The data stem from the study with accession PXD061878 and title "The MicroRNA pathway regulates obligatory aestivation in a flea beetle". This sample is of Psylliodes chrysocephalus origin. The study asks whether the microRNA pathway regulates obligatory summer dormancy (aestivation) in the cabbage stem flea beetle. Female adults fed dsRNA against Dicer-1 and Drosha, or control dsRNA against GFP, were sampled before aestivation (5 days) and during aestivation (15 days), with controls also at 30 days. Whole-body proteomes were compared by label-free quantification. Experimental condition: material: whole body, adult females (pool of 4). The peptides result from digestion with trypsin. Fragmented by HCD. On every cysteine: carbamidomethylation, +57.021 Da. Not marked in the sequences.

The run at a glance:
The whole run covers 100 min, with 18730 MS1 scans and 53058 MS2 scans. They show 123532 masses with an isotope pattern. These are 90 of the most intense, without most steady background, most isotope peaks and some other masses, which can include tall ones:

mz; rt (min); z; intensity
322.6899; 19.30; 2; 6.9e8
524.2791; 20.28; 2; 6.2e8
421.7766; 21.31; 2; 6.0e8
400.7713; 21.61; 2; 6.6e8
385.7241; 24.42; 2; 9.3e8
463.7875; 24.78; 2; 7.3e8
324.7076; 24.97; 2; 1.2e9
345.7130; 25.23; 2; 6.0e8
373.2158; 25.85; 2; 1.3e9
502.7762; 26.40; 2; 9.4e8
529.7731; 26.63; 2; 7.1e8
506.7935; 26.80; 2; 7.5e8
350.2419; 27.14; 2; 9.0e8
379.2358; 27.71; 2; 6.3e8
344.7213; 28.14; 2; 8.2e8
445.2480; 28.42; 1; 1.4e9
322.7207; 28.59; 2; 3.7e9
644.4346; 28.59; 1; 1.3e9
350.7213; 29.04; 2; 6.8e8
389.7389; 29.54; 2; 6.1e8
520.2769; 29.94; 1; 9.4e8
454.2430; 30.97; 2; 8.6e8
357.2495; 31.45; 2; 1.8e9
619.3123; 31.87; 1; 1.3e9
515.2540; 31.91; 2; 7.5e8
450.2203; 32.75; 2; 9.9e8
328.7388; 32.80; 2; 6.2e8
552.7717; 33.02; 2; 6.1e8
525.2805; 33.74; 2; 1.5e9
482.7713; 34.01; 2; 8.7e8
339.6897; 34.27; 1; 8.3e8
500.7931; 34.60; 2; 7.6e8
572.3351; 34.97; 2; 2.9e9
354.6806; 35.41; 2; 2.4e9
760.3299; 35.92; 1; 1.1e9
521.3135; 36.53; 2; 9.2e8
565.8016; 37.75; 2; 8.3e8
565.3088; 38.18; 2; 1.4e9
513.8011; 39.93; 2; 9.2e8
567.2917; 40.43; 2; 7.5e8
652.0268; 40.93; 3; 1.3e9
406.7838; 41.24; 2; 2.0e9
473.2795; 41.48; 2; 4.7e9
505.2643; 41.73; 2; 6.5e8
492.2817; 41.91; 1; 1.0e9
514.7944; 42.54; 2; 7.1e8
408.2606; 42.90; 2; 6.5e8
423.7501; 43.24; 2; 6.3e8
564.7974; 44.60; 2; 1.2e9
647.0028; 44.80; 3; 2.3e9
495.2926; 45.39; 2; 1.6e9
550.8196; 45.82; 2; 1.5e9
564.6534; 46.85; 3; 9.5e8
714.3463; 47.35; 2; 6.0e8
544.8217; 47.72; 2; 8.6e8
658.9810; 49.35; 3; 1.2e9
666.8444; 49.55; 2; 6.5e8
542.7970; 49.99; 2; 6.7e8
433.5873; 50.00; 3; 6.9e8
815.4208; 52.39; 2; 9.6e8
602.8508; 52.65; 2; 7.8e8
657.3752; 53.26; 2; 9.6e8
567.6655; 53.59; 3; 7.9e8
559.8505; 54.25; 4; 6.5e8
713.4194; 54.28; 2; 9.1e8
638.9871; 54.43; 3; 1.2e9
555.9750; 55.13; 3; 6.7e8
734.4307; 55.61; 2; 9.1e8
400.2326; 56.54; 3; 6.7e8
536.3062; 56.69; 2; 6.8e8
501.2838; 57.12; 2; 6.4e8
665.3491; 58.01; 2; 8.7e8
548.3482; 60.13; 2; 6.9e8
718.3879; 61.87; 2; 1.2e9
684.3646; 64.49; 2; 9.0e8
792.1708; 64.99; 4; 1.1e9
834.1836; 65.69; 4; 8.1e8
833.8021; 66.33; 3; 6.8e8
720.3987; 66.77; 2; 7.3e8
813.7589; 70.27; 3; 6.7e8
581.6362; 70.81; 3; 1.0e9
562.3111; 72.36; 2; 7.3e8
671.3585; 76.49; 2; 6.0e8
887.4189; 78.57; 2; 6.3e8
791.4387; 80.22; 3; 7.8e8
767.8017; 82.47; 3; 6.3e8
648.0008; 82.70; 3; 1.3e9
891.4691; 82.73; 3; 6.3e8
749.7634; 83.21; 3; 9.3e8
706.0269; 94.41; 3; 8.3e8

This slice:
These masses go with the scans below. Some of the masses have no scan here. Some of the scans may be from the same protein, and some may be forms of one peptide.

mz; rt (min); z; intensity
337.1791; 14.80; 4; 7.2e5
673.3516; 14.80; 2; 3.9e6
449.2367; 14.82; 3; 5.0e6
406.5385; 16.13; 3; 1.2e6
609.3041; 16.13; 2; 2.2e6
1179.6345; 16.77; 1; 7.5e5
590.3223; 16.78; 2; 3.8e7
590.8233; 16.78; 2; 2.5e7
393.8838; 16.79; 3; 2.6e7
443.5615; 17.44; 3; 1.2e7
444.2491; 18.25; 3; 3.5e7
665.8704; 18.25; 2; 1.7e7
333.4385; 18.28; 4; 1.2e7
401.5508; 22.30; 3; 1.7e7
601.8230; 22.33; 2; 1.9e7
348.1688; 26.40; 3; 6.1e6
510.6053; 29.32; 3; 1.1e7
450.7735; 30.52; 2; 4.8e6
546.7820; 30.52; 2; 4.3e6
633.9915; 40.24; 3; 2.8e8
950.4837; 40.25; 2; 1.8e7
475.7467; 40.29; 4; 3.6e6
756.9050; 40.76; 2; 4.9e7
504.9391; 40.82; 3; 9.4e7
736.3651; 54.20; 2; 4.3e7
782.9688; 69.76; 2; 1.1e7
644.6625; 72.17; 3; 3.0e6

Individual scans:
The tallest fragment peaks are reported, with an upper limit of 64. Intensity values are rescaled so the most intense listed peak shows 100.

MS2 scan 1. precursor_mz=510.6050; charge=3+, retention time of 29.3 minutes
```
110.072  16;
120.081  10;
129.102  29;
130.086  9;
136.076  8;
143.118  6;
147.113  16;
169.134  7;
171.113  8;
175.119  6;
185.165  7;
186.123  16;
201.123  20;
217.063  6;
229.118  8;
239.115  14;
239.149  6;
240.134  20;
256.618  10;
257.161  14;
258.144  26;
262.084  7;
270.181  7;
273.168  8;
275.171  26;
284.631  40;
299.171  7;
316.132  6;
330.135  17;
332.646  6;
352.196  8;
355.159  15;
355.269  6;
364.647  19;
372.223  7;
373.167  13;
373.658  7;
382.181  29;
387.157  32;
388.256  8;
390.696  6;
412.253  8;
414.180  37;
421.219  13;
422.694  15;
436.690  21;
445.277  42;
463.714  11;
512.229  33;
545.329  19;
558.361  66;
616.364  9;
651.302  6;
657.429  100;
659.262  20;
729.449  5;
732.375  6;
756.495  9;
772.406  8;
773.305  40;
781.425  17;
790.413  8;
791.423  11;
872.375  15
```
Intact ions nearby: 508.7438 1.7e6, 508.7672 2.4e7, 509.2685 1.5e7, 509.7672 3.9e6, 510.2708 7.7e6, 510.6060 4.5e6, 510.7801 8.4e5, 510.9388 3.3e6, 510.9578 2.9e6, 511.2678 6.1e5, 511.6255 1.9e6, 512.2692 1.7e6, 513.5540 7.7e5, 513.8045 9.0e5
Plausible peptides:
#1 HTLCM[+15.9949]NVVLGIQK picked at isotope +1	99%
Peak identities: 147.113 -> y1+, 275.171 -> y2+, 388.256 -> y3+, 445.277 -> y4+, 558.361 -> y5+, 657.429 -> y6+, 756.495 -> y7+, 239.115 -> b2+, 352.196 -> b3+, 512.229 -> b4+, 256.618 -> b4++, 659.262 -> b5+, 330.135 -> b5++, 773.305 -> b6+, 387.157 -> b6++, 872.375 -> b7+, 436.690 -> b7++, 129.102 -> y1-H2O+, 130.086 -> y1-NH3+, 257.161 -> y2-H2O+, 258.144 -> y2-NH3+, 143.118 -> int. LG-CO, 171.113 -> int. LG, 262.084 -> int. M[+15.9949]N, 270.181 -> int. VLG, 299.171 -> int. GIQ, 412.253 -> int. LGIQ, 110.072 -> immonium H

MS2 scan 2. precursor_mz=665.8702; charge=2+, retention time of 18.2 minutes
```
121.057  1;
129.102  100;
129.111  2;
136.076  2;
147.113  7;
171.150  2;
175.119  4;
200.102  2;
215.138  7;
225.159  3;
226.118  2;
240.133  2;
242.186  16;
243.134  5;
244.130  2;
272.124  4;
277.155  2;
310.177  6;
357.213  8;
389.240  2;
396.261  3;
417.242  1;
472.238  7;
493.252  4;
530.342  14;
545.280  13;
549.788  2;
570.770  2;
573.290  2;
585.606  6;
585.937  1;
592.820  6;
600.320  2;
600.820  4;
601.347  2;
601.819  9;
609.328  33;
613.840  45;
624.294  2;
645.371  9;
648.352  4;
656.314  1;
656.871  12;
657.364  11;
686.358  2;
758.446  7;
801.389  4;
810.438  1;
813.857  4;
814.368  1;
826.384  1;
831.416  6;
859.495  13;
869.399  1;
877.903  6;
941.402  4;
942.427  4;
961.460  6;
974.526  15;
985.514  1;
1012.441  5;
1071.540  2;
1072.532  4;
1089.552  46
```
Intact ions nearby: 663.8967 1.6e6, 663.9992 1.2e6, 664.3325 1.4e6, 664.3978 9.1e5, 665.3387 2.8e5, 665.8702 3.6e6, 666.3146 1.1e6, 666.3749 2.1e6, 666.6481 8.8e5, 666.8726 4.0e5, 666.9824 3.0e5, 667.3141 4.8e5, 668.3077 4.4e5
Plausible peptides:
#1 LKDDTLDNLRK	99%
Peak identities: 147.113 -> y1+, 530.342 -> y4+, 645.371 -> y5+, 758.446 -> y6+, 859.495 -> y7+, 974.526 -> y8+, 1089.552 -> y9+, 545.280 -> y9++, 609.328 -> y10++, 242.186 -> b2+, 357.213 -> b3+, 472.238 -> b4+, 573.290 -> b5+, 801.389 -> b7+, 592.820 -> b10++, 129.102 -> y1-H2O+, 1071.540 -> y9-H2O+, 1072.532 -> y9-NH3+, 600.320 -> y10-H2O++, 600.820 -> y10-NH3++, 225.159 -> b2-NH3+, 656.871 -> precursor-H2O++, 657.364 -> precursor-NH3++, 215.138 -> int. TL, 244.130 -> int. KD

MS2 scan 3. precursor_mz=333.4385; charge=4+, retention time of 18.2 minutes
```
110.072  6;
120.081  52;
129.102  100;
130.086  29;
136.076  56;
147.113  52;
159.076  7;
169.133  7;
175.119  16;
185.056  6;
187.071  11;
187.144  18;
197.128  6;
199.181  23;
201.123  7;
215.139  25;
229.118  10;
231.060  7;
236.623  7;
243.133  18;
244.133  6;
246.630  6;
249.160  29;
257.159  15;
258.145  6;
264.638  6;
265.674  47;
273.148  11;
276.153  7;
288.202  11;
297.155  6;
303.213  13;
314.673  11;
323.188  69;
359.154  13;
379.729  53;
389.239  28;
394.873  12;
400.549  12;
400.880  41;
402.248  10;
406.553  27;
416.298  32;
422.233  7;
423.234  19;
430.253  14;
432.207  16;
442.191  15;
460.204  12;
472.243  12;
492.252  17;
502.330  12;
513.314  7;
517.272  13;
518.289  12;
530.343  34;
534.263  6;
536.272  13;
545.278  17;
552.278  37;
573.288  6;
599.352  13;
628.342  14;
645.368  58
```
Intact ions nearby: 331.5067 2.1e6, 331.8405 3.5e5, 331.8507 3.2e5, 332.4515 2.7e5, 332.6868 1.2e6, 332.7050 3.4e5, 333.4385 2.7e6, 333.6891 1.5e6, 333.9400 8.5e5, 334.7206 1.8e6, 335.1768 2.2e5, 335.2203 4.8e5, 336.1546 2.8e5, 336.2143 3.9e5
The same neutral mass as scan 2, at another charge and at about the same time. The peaks in common include scan 2's b4+, b5+, y1+, y4+, y5+ and y9++.
Plausible peptides:
#1 LKDDTLDNLRK	99%
Peak identities: 147.113 -> y1+, 303.213 -> y2+, 416.298 -> y3+, 530.343 -> y4+, 265.674 -> y4++, 645.368 -> y5+, 323.188 -> y5++, 379.729 -> y6++, 430.253 -> y7++, 545.278 -> y9++, 406.553 -> y10+++, 472.243 -> b4+, 236.623 -> b4++, 573.288 -> b5+, 129.102 -> y1-H2O+, 130.086 -> y1-NH3+, 513.314 -> y4-NH3+, 257.159 -> y4-NH3++, 628.342 -> y5-NH3+, 314.673 -> y5-NH3++, 536.272 -> y9-H2O++, 187.144 -> int. TL-CO, 197.128 -> int. TL-H2O, 201.123 -> int. LD-CO, 215.139 -> int. TL, 229.118 -> int. LD, 231.060 -> int. DD, 359.154 -> int. KDD, 460.204 -> int. KDDT

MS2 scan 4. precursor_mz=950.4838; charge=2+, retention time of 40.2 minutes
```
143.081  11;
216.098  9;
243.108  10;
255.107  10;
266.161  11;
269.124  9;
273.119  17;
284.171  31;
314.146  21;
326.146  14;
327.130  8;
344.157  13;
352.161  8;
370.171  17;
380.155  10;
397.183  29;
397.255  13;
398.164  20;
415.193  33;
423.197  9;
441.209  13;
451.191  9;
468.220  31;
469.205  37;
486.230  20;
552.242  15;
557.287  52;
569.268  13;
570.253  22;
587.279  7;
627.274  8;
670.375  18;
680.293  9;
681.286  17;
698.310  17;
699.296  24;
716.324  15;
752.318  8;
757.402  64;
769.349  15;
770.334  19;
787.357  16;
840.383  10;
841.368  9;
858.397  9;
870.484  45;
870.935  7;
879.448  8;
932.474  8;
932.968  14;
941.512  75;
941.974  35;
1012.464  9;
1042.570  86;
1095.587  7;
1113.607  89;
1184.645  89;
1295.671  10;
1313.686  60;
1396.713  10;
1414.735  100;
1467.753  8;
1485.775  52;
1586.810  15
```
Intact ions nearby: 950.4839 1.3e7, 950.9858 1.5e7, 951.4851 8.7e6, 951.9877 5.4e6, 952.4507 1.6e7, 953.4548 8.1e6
Plausible peptides:
#1 AAGNTATEAATALSICLHK	99%
Peak identities: 284.171 -> y2+, 397.255 -> y3+, 557.287 -> y4+, 670.375 -> y5+, 757.402 -> y6+, 870.484 -> y7+, 1042.570 -> y9+, 1113.607 -> y10+, 1184.645 -> y11+, 1313.686 -> y12+, 1414.735 -> y13+, 1485.775 -> y14+, 1586.810 -> y15+, 879.448 -> y17++, 143.081 -> b2+, 314.146 -> b4+, 415.193 -> b5+, 486.230 -> b6+, 587.279 -> b7+, 716.324 -> b8+, 787.357 -> b9+, 858.397 -> b10+, 266.161 -> y2-H2O+, 1095.587 -> y10-H2O+, 1295.671 -> y12-H2O+, 1396.713 -> y13-H2O+, 1467.753 -> y14-H2O+, 870.935 -> y17-NH3++, 397.183 -> b5-H2O+, 398.164 -> b5-NH3+, 468.220 -> b6-H2O+, 469.205 -> b6-NH3+, 569.268 -> b7-H2O+, 570.253 -> b7-NH3+, 698.310 -> b8-H2O+, 699.296 -> b8-NH3+, 769.349 -> b9-H2O+, 770.334 -> b9-NH3+, 840.383 -> b10-H2O+, 841.368 -> b10-NH3+, 1012.464 -> b12-H2O+, 941.974 -> precursor-NH3++, 216.098 -> int. NT, 243.108 -> int. AGN, 255.107 -> int. GNT-H2O, 273.119 -> int. GNT, 344.157 -> int. AGNT

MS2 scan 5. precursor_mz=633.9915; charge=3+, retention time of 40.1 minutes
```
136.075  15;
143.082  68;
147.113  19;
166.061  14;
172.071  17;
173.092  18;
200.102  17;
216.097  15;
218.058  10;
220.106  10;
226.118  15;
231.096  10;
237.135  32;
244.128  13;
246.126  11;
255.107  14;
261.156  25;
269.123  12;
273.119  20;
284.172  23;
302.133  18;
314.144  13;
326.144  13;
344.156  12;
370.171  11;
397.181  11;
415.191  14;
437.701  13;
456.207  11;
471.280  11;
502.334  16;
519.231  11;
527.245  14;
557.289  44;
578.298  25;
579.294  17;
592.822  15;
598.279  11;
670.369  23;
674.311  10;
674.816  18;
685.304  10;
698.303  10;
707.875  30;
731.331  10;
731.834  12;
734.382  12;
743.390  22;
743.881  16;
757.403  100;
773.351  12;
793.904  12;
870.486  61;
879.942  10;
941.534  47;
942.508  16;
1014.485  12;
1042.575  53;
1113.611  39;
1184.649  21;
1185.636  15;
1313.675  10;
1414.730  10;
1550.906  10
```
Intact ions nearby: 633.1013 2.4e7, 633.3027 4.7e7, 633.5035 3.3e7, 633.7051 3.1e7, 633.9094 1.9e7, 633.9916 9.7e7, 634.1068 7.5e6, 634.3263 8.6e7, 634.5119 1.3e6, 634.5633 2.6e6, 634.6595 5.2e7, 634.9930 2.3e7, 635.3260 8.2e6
The same neutral mass as scan 4, at another charge and at about the same time. The peaks in common include that scan's y5+, y6+, y7+, y9+, y10+, y11+, y12+ and y13+.
Plausible peptides:
#1 AAGNTATEAATALSICLHK	99%
Peak identities: 147.113 -> y1+, 284.172 -> y2+, 557.289 -> y4+, 670.369 -> y5+, 757.403 -> y6+, 870.486 -> y7+, 941.534 -> y8+, 1042.575 -> y9+, 1113.611 -> y10+, 1184.649 -> y11+, 592.822 -> y11++, 1313.675 -> y12+, 1414.730 -> y13+, 707.875 -> y13++, 743.390 -> y14++, 793.904 -> y15++, 143.082 -> b2+, 200.102 -> b3+, 314.144 -> b4+, 415.191 -> b5+, 734.382 -> y14-H2O++, 397.181 -> b5-H2O+, 698.303 -> b8-H2O+, 172.071 -> int. GN, 173.092 -> int. TA, 216.097 -> int. NT, 226.118 -> int. AAT-H2O, 231.096 -> int. TE, 244.128 -> int. AAT, 255.107 -> int. GNT-H2O, 273.119 -> int. GNT, 302.133 -> int. ATE, 344.156 -> int. AGNT

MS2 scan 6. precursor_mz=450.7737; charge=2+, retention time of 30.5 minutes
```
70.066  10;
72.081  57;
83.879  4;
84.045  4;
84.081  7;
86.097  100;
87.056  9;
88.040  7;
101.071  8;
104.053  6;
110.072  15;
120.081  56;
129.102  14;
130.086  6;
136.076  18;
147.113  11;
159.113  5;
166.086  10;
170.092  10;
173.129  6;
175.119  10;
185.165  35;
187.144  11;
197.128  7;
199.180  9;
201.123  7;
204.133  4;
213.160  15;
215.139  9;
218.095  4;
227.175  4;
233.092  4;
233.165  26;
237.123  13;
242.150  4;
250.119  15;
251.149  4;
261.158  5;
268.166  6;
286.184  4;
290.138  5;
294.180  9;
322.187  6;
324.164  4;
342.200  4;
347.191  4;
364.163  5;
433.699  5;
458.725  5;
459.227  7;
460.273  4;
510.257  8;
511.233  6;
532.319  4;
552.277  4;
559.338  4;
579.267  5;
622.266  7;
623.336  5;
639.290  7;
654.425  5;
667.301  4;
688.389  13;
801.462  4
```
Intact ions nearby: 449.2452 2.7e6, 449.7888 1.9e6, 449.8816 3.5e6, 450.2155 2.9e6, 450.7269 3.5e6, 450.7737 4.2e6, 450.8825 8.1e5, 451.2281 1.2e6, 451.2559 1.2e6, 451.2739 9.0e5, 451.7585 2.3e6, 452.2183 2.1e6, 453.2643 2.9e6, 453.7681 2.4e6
Plausible peptides:
#1 VLEVLAEK	99%
Peak identities: 147.113 -> y1+, 347.191 -> y3+, 460.273 -> y4+, 559.338 -> y5+, 688.389 -> y6+, 801.462 -> y7+, 213.160 -> b2+, 342.200 -> b3+, 129.102 -> y1-H2O+, 130.086 -> y1-NH3+, 185.165 -> a2+, 72.081 -> immonium V, 84.045 -> immonium E-H2O, 84.081 -> immonium K-NH3, 86.097 -> immonium L/I

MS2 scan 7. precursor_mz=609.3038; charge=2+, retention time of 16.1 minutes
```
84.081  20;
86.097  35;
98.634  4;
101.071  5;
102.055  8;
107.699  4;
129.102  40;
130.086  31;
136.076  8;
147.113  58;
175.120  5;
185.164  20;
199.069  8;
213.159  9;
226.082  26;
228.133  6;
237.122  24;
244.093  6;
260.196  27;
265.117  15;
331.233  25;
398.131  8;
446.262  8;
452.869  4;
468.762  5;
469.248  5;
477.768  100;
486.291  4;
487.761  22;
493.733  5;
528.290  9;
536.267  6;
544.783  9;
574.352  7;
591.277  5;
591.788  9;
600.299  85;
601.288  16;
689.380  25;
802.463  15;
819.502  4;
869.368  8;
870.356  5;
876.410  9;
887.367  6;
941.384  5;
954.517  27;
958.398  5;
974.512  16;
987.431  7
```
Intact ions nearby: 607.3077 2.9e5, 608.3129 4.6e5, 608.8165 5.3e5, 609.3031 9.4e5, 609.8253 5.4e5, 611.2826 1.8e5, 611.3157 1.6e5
Plausible peptides:
#1 ENGDIDKDALK	99%
Peak identities: 147.113 -> y1+, 260.196 -> y2+, 331.233 -> y3+, 446.262 -> y4+, 574.352 -> y5+, 689.380 -> y6+, 802.463 -> y7+, 974.512 -> y9+, 487.761 -> y9++, 544.783 -> y10++, 244.093 -> b2+, 887.367 -> b8+, 958.398 -> b9+, 129.102 -> y1-H2O+, 130.086 -> y1-NH3+, 536.267 -> y10-NH3++, 226.082 -> b2-H2O+, 398.131 -> b4-H2O+, 869.368 -> b8-H2O+, 870.356 -> b8-NH3+, 941.384 -> b9-NH3+, 102.055 -> a1+, 600.299 -> precursor-H2O++, 84.081 -> immonium K-NH3, 86.097 -> immonium L/I

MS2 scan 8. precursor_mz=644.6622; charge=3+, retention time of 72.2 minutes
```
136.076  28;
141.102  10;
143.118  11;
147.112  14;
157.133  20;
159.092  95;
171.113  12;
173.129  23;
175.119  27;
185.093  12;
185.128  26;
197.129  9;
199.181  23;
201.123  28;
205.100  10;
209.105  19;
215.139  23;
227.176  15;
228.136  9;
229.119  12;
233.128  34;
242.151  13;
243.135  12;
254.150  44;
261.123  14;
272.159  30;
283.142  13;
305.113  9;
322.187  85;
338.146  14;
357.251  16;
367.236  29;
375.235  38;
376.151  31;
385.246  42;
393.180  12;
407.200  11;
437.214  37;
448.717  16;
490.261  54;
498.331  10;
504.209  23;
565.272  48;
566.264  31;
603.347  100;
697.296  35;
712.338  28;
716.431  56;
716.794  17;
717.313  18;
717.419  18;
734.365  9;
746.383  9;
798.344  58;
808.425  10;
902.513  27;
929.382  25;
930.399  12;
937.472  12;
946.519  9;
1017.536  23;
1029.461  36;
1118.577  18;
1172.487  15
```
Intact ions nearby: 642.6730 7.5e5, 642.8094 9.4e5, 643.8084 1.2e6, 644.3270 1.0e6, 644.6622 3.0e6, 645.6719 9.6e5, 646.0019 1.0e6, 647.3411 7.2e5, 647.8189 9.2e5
Plausible peptides:
#1 HAEVQFTTDWLLDSLR picked at isotope +1	99%
Peak identities: 175.119 -> y1+, 375.235 -> y3+, 490.261 -> y4+, 603.347 -> y5+, 716.431 -> y6+, 902.513 -> y7+, 1017.536 -> y8+, 1118.577 -> y9+, 209.105 -> b2+, 338.146 -> b3+, 437.214 -> b4+, 565.272 -> b5+, 283.142 -> b5++, 712.338 -> b6+, 407.200 -> b7++, 1029.461 -> b9+, 448.717 -> b8-H2O++, 173.129 -> int. SL-CO, 199.181 -> int. LL-CO, 201.123 -> int. SL, 227.176 -> int. LL, 228.136 -> int. VQ, 229.119 -> int. EV, 504.209 -> int. TTDW, 159.092 -> immonium W

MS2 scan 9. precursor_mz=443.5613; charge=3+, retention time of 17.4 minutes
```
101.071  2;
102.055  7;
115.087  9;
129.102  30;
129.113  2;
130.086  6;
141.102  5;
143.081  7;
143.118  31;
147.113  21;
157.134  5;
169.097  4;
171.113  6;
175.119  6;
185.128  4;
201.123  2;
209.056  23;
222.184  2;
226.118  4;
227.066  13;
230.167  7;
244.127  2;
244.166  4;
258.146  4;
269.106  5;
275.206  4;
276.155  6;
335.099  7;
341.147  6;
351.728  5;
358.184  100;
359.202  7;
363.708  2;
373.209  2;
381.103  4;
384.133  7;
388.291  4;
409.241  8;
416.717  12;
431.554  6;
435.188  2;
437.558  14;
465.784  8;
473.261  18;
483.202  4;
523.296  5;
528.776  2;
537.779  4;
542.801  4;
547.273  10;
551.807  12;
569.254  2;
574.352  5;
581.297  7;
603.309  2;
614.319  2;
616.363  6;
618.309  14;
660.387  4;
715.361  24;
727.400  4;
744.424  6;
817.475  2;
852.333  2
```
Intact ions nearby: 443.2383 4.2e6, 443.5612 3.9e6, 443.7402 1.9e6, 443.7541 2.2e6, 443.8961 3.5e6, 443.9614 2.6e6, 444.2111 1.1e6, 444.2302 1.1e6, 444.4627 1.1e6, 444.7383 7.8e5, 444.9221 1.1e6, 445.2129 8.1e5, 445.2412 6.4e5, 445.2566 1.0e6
Plausible peptides:
#1 EN[-17.0265]GDIDKDALKK	75%
Peak identities: 147.113 -> y1+, 275.206 -> y2+, 388.291 -> y3+, 230.167 -> y4++, 574.352 -> y5+, 351.728 -> y6++, 817.475 -> y7+, 409.241 -> y7++, 465.784 -> y8++, 523.296 -> y9++, 551.807 -> y10++, 227.066 -> b2+, 129.102 -> y1-H2O+, 130.086 -> y1-NH3+, 542.801 -> y10-H2O++, 209.056 -> b2-H2O+, 381.103 -> b4-H2O+, 852.333 -> b8-H2O+, 102.055 -> a1+, 437.558 -> precursor-H2O+++

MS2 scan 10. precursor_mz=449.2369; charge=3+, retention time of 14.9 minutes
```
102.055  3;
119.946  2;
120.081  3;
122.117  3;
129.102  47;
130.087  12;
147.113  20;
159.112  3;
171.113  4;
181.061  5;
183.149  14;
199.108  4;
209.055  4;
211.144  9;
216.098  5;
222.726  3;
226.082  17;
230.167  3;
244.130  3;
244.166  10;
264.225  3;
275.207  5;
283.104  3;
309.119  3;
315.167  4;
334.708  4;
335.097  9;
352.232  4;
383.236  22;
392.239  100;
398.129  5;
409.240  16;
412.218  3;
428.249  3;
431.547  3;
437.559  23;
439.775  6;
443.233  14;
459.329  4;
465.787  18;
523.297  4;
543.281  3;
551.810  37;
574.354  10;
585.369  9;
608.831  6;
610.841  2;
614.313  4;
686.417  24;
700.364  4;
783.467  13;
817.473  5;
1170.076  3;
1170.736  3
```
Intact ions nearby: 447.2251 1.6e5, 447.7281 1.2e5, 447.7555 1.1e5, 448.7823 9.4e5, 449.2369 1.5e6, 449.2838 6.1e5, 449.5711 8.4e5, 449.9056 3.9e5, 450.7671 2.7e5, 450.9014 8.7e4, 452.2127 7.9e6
Against scan 7, the neutral mass is about 128.10 Da heavier. The peaks in common include scan 7's y1+. Moved by the same mass, divided by the ion's charge: scan 7's y3+ to 459.329 (y4+ here), y4+ to 574.354 (y5+ here), y6+ to 817.473 (y7+ here), y9++ to 551.810 (y10++ here), y10++ to 608.831 (y11++ here).
Plausible peptides:
#1 ENGDIDKDALKK	99%
Peak identities: 147.113 -> y1+, 275.207 -> y2+, 459.329 -> y4+, 230.167 -> y4++, 574.354 -> y5+, 817.473 -> y7+, 409.240 -> y7++, 465.787 -> y8++, 523.297 -> y9++, 551.810 -> y10++, 608.831 -> y11++, 129.102 -> y1-H2O+, 130.087 -> y1-NH3+, 226.082 -> b2-H2O+, 283.104 -> b3-H2O+, 398.129 -> b4-H2O+, 102.055 -> a1+, 216.098 -> a2+, 443.233 -> precursor-H2O+++, 315.167 -> int. KDA, 428.249 -> int. KDAL

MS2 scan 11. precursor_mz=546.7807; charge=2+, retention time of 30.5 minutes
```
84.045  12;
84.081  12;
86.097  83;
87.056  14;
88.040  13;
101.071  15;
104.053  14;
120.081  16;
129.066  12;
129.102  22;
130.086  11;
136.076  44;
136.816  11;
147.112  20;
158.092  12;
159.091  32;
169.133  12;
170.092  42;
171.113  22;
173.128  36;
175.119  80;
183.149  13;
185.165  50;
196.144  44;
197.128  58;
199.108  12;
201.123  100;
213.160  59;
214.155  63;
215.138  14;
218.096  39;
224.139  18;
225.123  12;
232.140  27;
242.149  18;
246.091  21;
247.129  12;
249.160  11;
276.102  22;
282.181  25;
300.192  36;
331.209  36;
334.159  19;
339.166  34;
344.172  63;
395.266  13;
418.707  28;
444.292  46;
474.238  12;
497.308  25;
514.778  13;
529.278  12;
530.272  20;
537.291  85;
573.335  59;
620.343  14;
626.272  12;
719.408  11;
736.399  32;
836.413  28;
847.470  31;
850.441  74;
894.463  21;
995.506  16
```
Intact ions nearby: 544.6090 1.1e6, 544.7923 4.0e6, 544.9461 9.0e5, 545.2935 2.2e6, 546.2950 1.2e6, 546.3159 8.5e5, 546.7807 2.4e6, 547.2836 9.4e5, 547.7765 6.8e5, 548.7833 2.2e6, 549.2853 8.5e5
Plausible peptides:
#1 NMGAVMTQLK	90%
Peak identities: 147.112 -> y1+, 620.343 -> y5+, 719.408 -> y6+, 847.470 -> y8+, 246.091 -> b2+, 129.102 -> y1-H2O+, 130.086 -> y1-NH3+, 87.056 -> a1+, 218.096 -> a2+, 84.045 -> immonium Q-NH3, 84.081 -> immonium K-NH3, 86.097 -> immonium L/I, 101.071 -> immonium Q, 104.053 -> immonium M
Apparently also in the isolation window: QINYEIVGR, charge 2, m/z 546.30; its peaks: 175.119 -> y1+, 232.140 -> y2+, 242.149 -> b2+, 331.209 -> y3+, 444.292 -> y4+, 573.335 -> y5+, 736.399 -> y6+, 850.441 -> y7+

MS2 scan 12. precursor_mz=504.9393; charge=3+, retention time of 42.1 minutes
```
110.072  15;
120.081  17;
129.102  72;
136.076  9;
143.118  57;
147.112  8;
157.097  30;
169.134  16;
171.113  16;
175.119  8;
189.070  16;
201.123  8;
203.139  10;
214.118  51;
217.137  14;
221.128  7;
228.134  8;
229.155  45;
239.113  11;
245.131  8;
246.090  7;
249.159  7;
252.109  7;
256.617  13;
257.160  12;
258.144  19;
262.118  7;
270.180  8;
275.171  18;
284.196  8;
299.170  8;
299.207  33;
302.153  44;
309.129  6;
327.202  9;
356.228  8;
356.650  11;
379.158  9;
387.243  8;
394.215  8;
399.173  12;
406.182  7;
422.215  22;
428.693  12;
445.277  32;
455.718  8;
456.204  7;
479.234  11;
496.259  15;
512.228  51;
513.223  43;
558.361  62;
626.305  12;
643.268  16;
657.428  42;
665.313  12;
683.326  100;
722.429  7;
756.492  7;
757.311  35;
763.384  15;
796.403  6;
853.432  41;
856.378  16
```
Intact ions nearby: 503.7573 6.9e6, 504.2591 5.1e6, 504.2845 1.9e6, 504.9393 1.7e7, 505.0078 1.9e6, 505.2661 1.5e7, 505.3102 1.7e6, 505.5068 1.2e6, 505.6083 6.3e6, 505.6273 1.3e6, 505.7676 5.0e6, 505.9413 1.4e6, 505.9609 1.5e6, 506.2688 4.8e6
Plausible peptides:
#1 HTLCMNVVLGIQK	99%
Peak identities: 147.112 -> y1+, 275.171 -> y2+, 445.277 -> y4+, 558.361 -> y5+, 657.428 -> y6+, 756.492 -> y7+, 239.113 -> b2+, 512.228 -> b4+, 256.617 -> b4++, 643.268 -> b5+, 757.311 -> b6+, 379.158 -> b6++, 856.378 -> b7+, 428.693 -> b7++, 129.102 -> y1-H2O+, 257.160 -> y2-H2O+, 258.144 -> y2-NH3+, 270.180 -> int. VLG, 284.196 -> int. LGI, 299.170 -> int. GIQ, 110.072 -> immonium H

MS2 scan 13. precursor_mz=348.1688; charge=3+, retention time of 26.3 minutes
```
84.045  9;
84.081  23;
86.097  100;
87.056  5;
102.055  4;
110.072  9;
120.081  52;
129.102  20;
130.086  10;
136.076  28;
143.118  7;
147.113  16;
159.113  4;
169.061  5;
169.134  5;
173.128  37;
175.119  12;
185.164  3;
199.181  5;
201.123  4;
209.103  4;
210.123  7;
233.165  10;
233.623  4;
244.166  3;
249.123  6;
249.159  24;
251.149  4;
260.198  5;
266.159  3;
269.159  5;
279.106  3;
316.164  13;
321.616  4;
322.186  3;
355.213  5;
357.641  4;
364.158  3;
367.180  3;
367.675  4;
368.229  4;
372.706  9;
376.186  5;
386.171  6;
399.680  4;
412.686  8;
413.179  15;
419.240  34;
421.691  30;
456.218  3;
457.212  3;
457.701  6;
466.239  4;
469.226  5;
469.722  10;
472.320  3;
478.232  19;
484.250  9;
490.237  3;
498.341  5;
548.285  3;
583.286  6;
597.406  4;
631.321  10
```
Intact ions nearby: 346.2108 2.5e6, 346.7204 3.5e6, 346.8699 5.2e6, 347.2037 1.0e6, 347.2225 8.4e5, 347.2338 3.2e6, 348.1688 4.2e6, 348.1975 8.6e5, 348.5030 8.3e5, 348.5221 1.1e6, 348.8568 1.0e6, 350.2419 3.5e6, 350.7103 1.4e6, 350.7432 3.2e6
Plausible peptides: no confident match

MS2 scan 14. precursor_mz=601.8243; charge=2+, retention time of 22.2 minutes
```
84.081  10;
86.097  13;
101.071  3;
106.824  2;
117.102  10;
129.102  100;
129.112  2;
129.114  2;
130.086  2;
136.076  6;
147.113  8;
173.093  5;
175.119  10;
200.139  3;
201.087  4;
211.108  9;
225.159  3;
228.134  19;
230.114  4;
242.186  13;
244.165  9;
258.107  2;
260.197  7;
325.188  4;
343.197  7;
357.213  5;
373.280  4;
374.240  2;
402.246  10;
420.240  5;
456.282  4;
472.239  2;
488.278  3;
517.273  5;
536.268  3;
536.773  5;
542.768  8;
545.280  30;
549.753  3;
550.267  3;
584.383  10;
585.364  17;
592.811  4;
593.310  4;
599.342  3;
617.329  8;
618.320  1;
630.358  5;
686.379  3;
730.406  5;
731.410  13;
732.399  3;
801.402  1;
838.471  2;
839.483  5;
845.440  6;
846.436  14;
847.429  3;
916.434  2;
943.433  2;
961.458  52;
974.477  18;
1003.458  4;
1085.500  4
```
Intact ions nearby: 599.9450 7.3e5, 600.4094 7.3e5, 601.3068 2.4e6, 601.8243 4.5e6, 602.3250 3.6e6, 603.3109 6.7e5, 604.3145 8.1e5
Against scan 3, the neutral mass is about 128.09 Da lighter. Shared peaks include that scan's b4+. Moved by the same mass: scan 3's y2+ to 175.119 (y1+ here), y4+ to 402.246 (y3+ here), y5+ to 517.273 (y4+ here).
Plausible peptides:
#1 LKDDTLDNLR	99%
Peak identities: 175.119 -> y1+, 402.246 -> y3+, 517.273 -> y4+, 630.358 -> y5+, 731.410 -> y6+, 846.436 -> y7+, 961.458 -> y8+, 545.280 -> y9++, 242.186 -> b2+, 357.213 -> b3+, 472.239 -> b4+, 801.402 -> b7+, 536.773 -> y9-NH3++, 225.159 -> b2-NH3+, 593.310 -> precursor-NH3++, 84.081 -> immonium K-NH3, 86.097 -> immonium L/I, 129.114 -> immonium R
Apparently also in the isolation window: VQEDIENNLK, charge 2, m/z 601.31; its peaks: 147.113 -> y1+, 228.134 -> b2+, 260.197 -> y2+, 374.240 -> y3+, 617.329 -> y5+, 730.406 -> y6+, 845.440 -> y7+, 974.477 -> y8+

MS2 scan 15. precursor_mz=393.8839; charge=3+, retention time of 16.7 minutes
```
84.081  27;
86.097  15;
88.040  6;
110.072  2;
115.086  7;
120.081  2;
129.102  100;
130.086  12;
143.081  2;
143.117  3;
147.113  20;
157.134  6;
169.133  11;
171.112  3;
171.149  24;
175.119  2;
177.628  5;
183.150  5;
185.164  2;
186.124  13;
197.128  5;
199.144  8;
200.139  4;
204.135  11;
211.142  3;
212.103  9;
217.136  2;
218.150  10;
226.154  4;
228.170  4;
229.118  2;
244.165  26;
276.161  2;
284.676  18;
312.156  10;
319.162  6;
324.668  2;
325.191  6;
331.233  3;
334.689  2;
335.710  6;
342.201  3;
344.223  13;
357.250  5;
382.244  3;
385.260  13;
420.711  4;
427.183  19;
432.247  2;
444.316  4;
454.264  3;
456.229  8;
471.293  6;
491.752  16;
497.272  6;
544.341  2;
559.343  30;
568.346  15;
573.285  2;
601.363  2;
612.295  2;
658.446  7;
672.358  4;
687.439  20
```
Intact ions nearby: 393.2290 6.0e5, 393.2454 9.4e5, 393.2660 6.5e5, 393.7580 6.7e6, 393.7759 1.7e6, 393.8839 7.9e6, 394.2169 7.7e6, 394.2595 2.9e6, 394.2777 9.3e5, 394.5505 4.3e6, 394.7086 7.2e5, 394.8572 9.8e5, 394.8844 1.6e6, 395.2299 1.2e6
Plausible peptides:
#1 GKPVDDPNLPK	99%
Peak identities: 147.113 -> y1+, 244.165 -> y2+, 357.250 -> y3+, 471.293 -> y4+, 568.346 -> y5+, 284.676 -> y5++, 186.124 -> b2+, 382.244 -> b4+, 497.272 -> b5+, 612.295 -> b6+, 129.102 -> y1-H2O+, 130.086 -> y1-NH3+, 226.154 -> y2-H2O+, 454.264 -> y4-NH3+, 276.161 -> y5-NH3++, 312.156 -> int. PVD, 427.183 -> int. PVDD, 84.081 -> immonium K-NH3, 86.097 -> immonium L/I, 88.040 -> immonium D

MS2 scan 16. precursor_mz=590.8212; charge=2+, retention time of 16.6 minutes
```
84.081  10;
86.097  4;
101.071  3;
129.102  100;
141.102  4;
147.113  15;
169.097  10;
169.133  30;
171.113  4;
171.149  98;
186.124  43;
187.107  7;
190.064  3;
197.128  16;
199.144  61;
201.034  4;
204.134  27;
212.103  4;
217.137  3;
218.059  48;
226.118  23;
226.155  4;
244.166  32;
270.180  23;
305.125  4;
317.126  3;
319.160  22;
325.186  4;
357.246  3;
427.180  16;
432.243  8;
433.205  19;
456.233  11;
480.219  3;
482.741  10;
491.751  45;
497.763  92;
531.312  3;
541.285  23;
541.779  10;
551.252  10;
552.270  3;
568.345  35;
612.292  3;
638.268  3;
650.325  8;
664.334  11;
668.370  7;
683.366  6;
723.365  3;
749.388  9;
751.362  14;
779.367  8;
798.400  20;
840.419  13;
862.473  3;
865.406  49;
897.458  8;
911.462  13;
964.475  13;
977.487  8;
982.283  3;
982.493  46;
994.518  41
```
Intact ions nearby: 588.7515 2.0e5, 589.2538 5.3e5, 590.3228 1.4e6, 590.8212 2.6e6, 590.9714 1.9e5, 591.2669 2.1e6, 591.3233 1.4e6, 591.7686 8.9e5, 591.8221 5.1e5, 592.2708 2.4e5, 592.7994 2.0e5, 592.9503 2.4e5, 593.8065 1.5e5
Plausible peptides:
#1 GKPVDDPNLPK picked at isotope +1	99%
Peak identities: 147.113 -> y1+, 244.166 -> y2+, 357.246 -> y3+, 568.345 -> y5+, 683.366 -> y6+, 798.400 -> y7+, 897.458 -> y8+, 994.518 -> y9+, 497.763 -> y9++, 186.124 -> b2+, 612.292 -> b6+, 129.102 -> y1-H2O+, 226.155 -> y2-H2O+, 977.487 -> y9-NH3+, 169.097 -> b2-NH3+, 325.186 -> int. PNL, 427.180 -> int. PVDD, 84.081 -> immonium K-NH3, 86.097 -> immonium L/I

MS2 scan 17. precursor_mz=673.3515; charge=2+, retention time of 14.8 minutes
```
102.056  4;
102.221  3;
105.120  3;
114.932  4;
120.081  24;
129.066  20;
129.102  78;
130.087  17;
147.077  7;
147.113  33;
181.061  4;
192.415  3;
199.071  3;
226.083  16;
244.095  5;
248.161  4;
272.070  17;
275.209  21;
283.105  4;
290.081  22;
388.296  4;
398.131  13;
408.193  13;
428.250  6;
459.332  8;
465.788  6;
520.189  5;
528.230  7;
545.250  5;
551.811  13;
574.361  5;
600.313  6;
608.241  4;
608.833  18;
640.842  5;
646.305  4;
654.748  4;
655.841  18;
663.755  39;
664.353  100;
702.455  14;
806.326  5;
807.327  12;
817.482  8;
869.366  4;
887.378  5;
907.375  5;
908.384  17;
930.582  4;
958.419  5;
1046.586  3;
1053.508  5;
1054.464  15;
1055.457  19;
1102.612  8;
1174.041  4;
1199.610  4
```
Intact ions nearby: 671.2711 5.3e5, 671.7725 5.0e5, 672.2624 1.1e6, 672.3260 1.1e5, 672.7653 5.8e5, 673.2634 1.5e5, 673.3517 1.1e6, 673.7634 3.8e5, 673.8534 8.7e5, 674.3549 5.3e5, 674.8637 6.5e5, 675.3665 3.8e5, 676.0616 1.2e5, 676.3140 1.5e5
The same neutral mass as scan 10, at another charge and at about the same time. Shared peaks include scan 10's y1+, y2+, y4+, y5+, y7+, y8++, y10++ and y11++.
Plausible peptides:
#1 ENGDIDKDALKK	99%
Peak identities: 147.113 -> y1+, 275.209 -> y2+, 388.296 -> y3+, 459.332 -> y4+, 574.361 -> y5+, 702.455 -> y6+, 817.482 -> y7+, 465.788 -> y8++, 1102.612 -> y10+, 551.811 -> y10++, 608.833 -> y11++, 244.095 -> b2+, 887.378 -> b8+, 958.419 -> b9+, 1199.610 -> b11+, 129.102 -> y1-H2O+, 130.087 -> y1-NH3+, 600.313 -> y11-NH3++, 226.083 -> b2-H2O+, 283.105 -> b3-H2O+, 398.131 -> b4-H2O+, 869.366 -> b8-H2O+, 1054.464 -> b10-NH3+, 102.056 -> a1+, 664.353 -> precursor-H2O++, 428.250 -> int. KDAL

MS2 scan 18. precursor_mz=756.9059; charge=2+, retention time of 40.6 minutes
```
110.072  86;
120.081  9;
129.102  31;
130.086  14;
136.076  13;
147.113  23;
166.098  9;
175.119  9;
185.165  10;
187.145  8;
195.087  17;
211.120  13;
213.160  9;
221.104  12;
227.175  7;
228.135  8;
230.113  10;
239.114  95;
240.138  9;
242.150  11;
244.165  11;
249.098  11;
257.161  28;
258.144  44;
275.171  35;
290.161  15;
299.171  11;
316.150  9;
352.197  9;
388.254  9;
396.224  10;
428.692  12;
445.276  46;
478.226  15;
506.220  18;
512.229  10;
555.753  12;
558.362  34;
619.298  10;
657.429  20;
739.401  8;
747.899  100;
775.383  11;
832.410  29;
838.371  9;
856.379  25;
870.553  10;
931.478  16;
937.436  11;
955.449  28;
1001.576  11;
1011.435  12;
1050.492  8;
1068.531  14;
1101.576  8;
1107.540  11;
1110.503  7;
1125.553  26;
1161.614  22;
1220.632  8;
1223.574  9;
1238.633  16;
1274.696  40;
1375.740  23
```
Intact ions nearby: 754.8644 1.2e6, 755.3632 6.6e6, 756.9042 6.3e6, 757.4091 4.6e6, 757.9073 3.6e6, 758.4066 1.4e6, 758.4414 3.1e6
The same neutral mass as scan 12, at another charge, but 2 min earlier. The peaks in common include scan 12's b4+, b7+, b7++, y1+, y2+, y4+, y5+ and y6+.
Plausible peptides:
#1 HTLCMNVVLGIQK	99%
Peak identities: 147.113 -> y1+, 275.171 -> y2+, 388.254 -> y3+, 445.276 -> y4+, 558.362 -> y5+, 657.429 -> y6+, 1001.576 -> y9+, 1161.614 -> y10+, 1274.696 -> y11+, 1375.740 -> y12+, 239.114 -> b2+, 352.197 -> b3+, 512.229 -> b4+, 856.379 -> b7+, 428.692 -> b7++, 955.449 -> b8+, 478.226 -> b8++, 1068.531 -> b9+, 1125.553 -> b10+, 1238.633 -> b11+, 129.102 -> y1-H2O+, 130.086 -> y1-NH3+, 257.161 -> y2-H2O+, 258.144 -> y2-NH3+, 221.104 -> b2-H2O+, 838.371 -> b7-H2O+, 937.436 -> b8-H2O+, 1107.540 -> b10-H2O+, 1220.632 -> b11-H2O+, 211.120 -> a2+, 747.899 -> precursor-H2O++, 185.165 -> int. VL-CO, 213.160 -> int. VL, 242.150 -> int. IQ, 299.171 -> int. GIQ, 110.072 -> immonium H

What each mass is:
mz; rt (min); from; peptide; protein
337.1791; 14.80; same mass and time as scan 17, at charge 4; ENGDIDKDALKK; Uncharacterized protein (A0A9P0CXQ2)
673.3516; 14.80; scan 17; ENGDIDKDALKK; Uncharacterized protein (A0A9P0CXQ2)
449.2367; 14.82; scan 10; ENGDIDKDALKK; Uncharacterized protein (A0A9P0CXQ2)
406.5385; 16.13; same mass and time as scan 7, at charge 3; ENGDIDKDALK; Uncharacterized protein (A0A9P0CXQ2)
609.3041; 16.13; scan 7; ENGDIDKDALK; Uncharacterized protein (A0A9P0CXQ2)
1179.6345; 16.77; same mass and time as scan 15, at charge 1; GKPVDDPNLPK; Uncharacterized protein (A0A9P0CXQ2)
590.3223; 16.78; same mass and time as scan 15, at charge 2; GKPVDDPNLPK; Uncharacterized protein (A0A9P0CXQ2)
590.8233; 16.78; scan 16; GKPVDDPNLPK picked at isotope +1; Uncharacterized protein (A0A9P0CXQ2)
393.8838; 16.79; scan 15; GKPVDDPNLPK; Uncharacterized protein (A0A9P0CXQ2)
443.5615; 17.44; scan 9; EN[-17.0265]GDIDKDALKK (uncertain); Uncharacterized protein (A0A9P0CXQ2), if the peptide is right
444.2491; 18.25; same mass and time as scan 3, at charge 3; LKDDTLDNLRK; Uncharacterized protein (A0A9P0CXQ2)
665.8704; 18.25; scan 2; LKDDTLDNLRK; Uncharacterized protein (A0A9P0CXQ2)
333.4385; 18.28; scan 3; LKDDTLDNLRK; Uncharacterized protein (A0A9P0CXQ2)
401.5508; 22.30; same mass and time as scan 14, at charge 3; LKDDTLDNLR; Uncharacterized protein (A0A9P0CXQ2)
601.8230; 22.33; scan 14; LKDDTLDNLR; Uncharacterized protein (A0A9P0CXQ2)
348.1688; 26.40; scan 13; no label; -
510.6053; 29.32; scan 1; HTLCM[+15.9949]NVVLGIQK picked at isotope +1; Uncharacterized protein (A0A9P0CXQ2)
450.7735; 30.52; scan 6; VLEVLAEK; Uncharacterized protein (A0A9P0G9Z9)
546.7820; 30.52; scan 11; NMGAVMTQLK; Uncharacterized protein (A0A9P0G9Z9)
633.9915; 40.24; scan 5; AAGNTATEAATALSICLHK; Uncharacterized protein (A0A9P0CXQ2)
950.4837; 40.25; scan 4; AAGNTATEAATALSICLHK; Uncharacterized protein (A0A9P0CXQ2)
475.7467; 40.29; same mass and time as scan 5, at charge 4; AAGNTATEAATALSICLHK; Uncharacterized protein (A0A9P0CXQ2)
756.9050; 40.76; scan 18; HTLCMNVVLGIQK; Uncharacterized protein (A0A9P0CXQ2)
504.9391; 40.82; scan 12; HTLCMNVVLGIQK; Uncharacterized protein (A0A9P0CXQ2)
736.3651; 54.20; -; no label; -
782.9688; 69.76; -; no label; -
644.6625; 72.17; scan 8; HAEVQFTTDWLLDSLR picked at isotope +1; Uncharacterized protein (A0A9P0G9Z9)

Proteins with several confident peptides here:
- Scans 1, 2, 3, 4, 5, 7, 10, 12, 14, 15, 16, 17 and 18: 7 peptides of Uncharacterized protein (PSYICH_LOCUS9930, A0A9P0CXQ2). These scans cover residues 39-85 and 108-126 of its 145 residues. Scan 9 may belong here too.
- Scans 6, 8 and 11: 3 peptides of Uncharacterized protein (PSYICH_LOCUS3538, A0A9P0G9Z9). These scans cover residues 165-180, 430-439 and 461-468 of its 472 residues.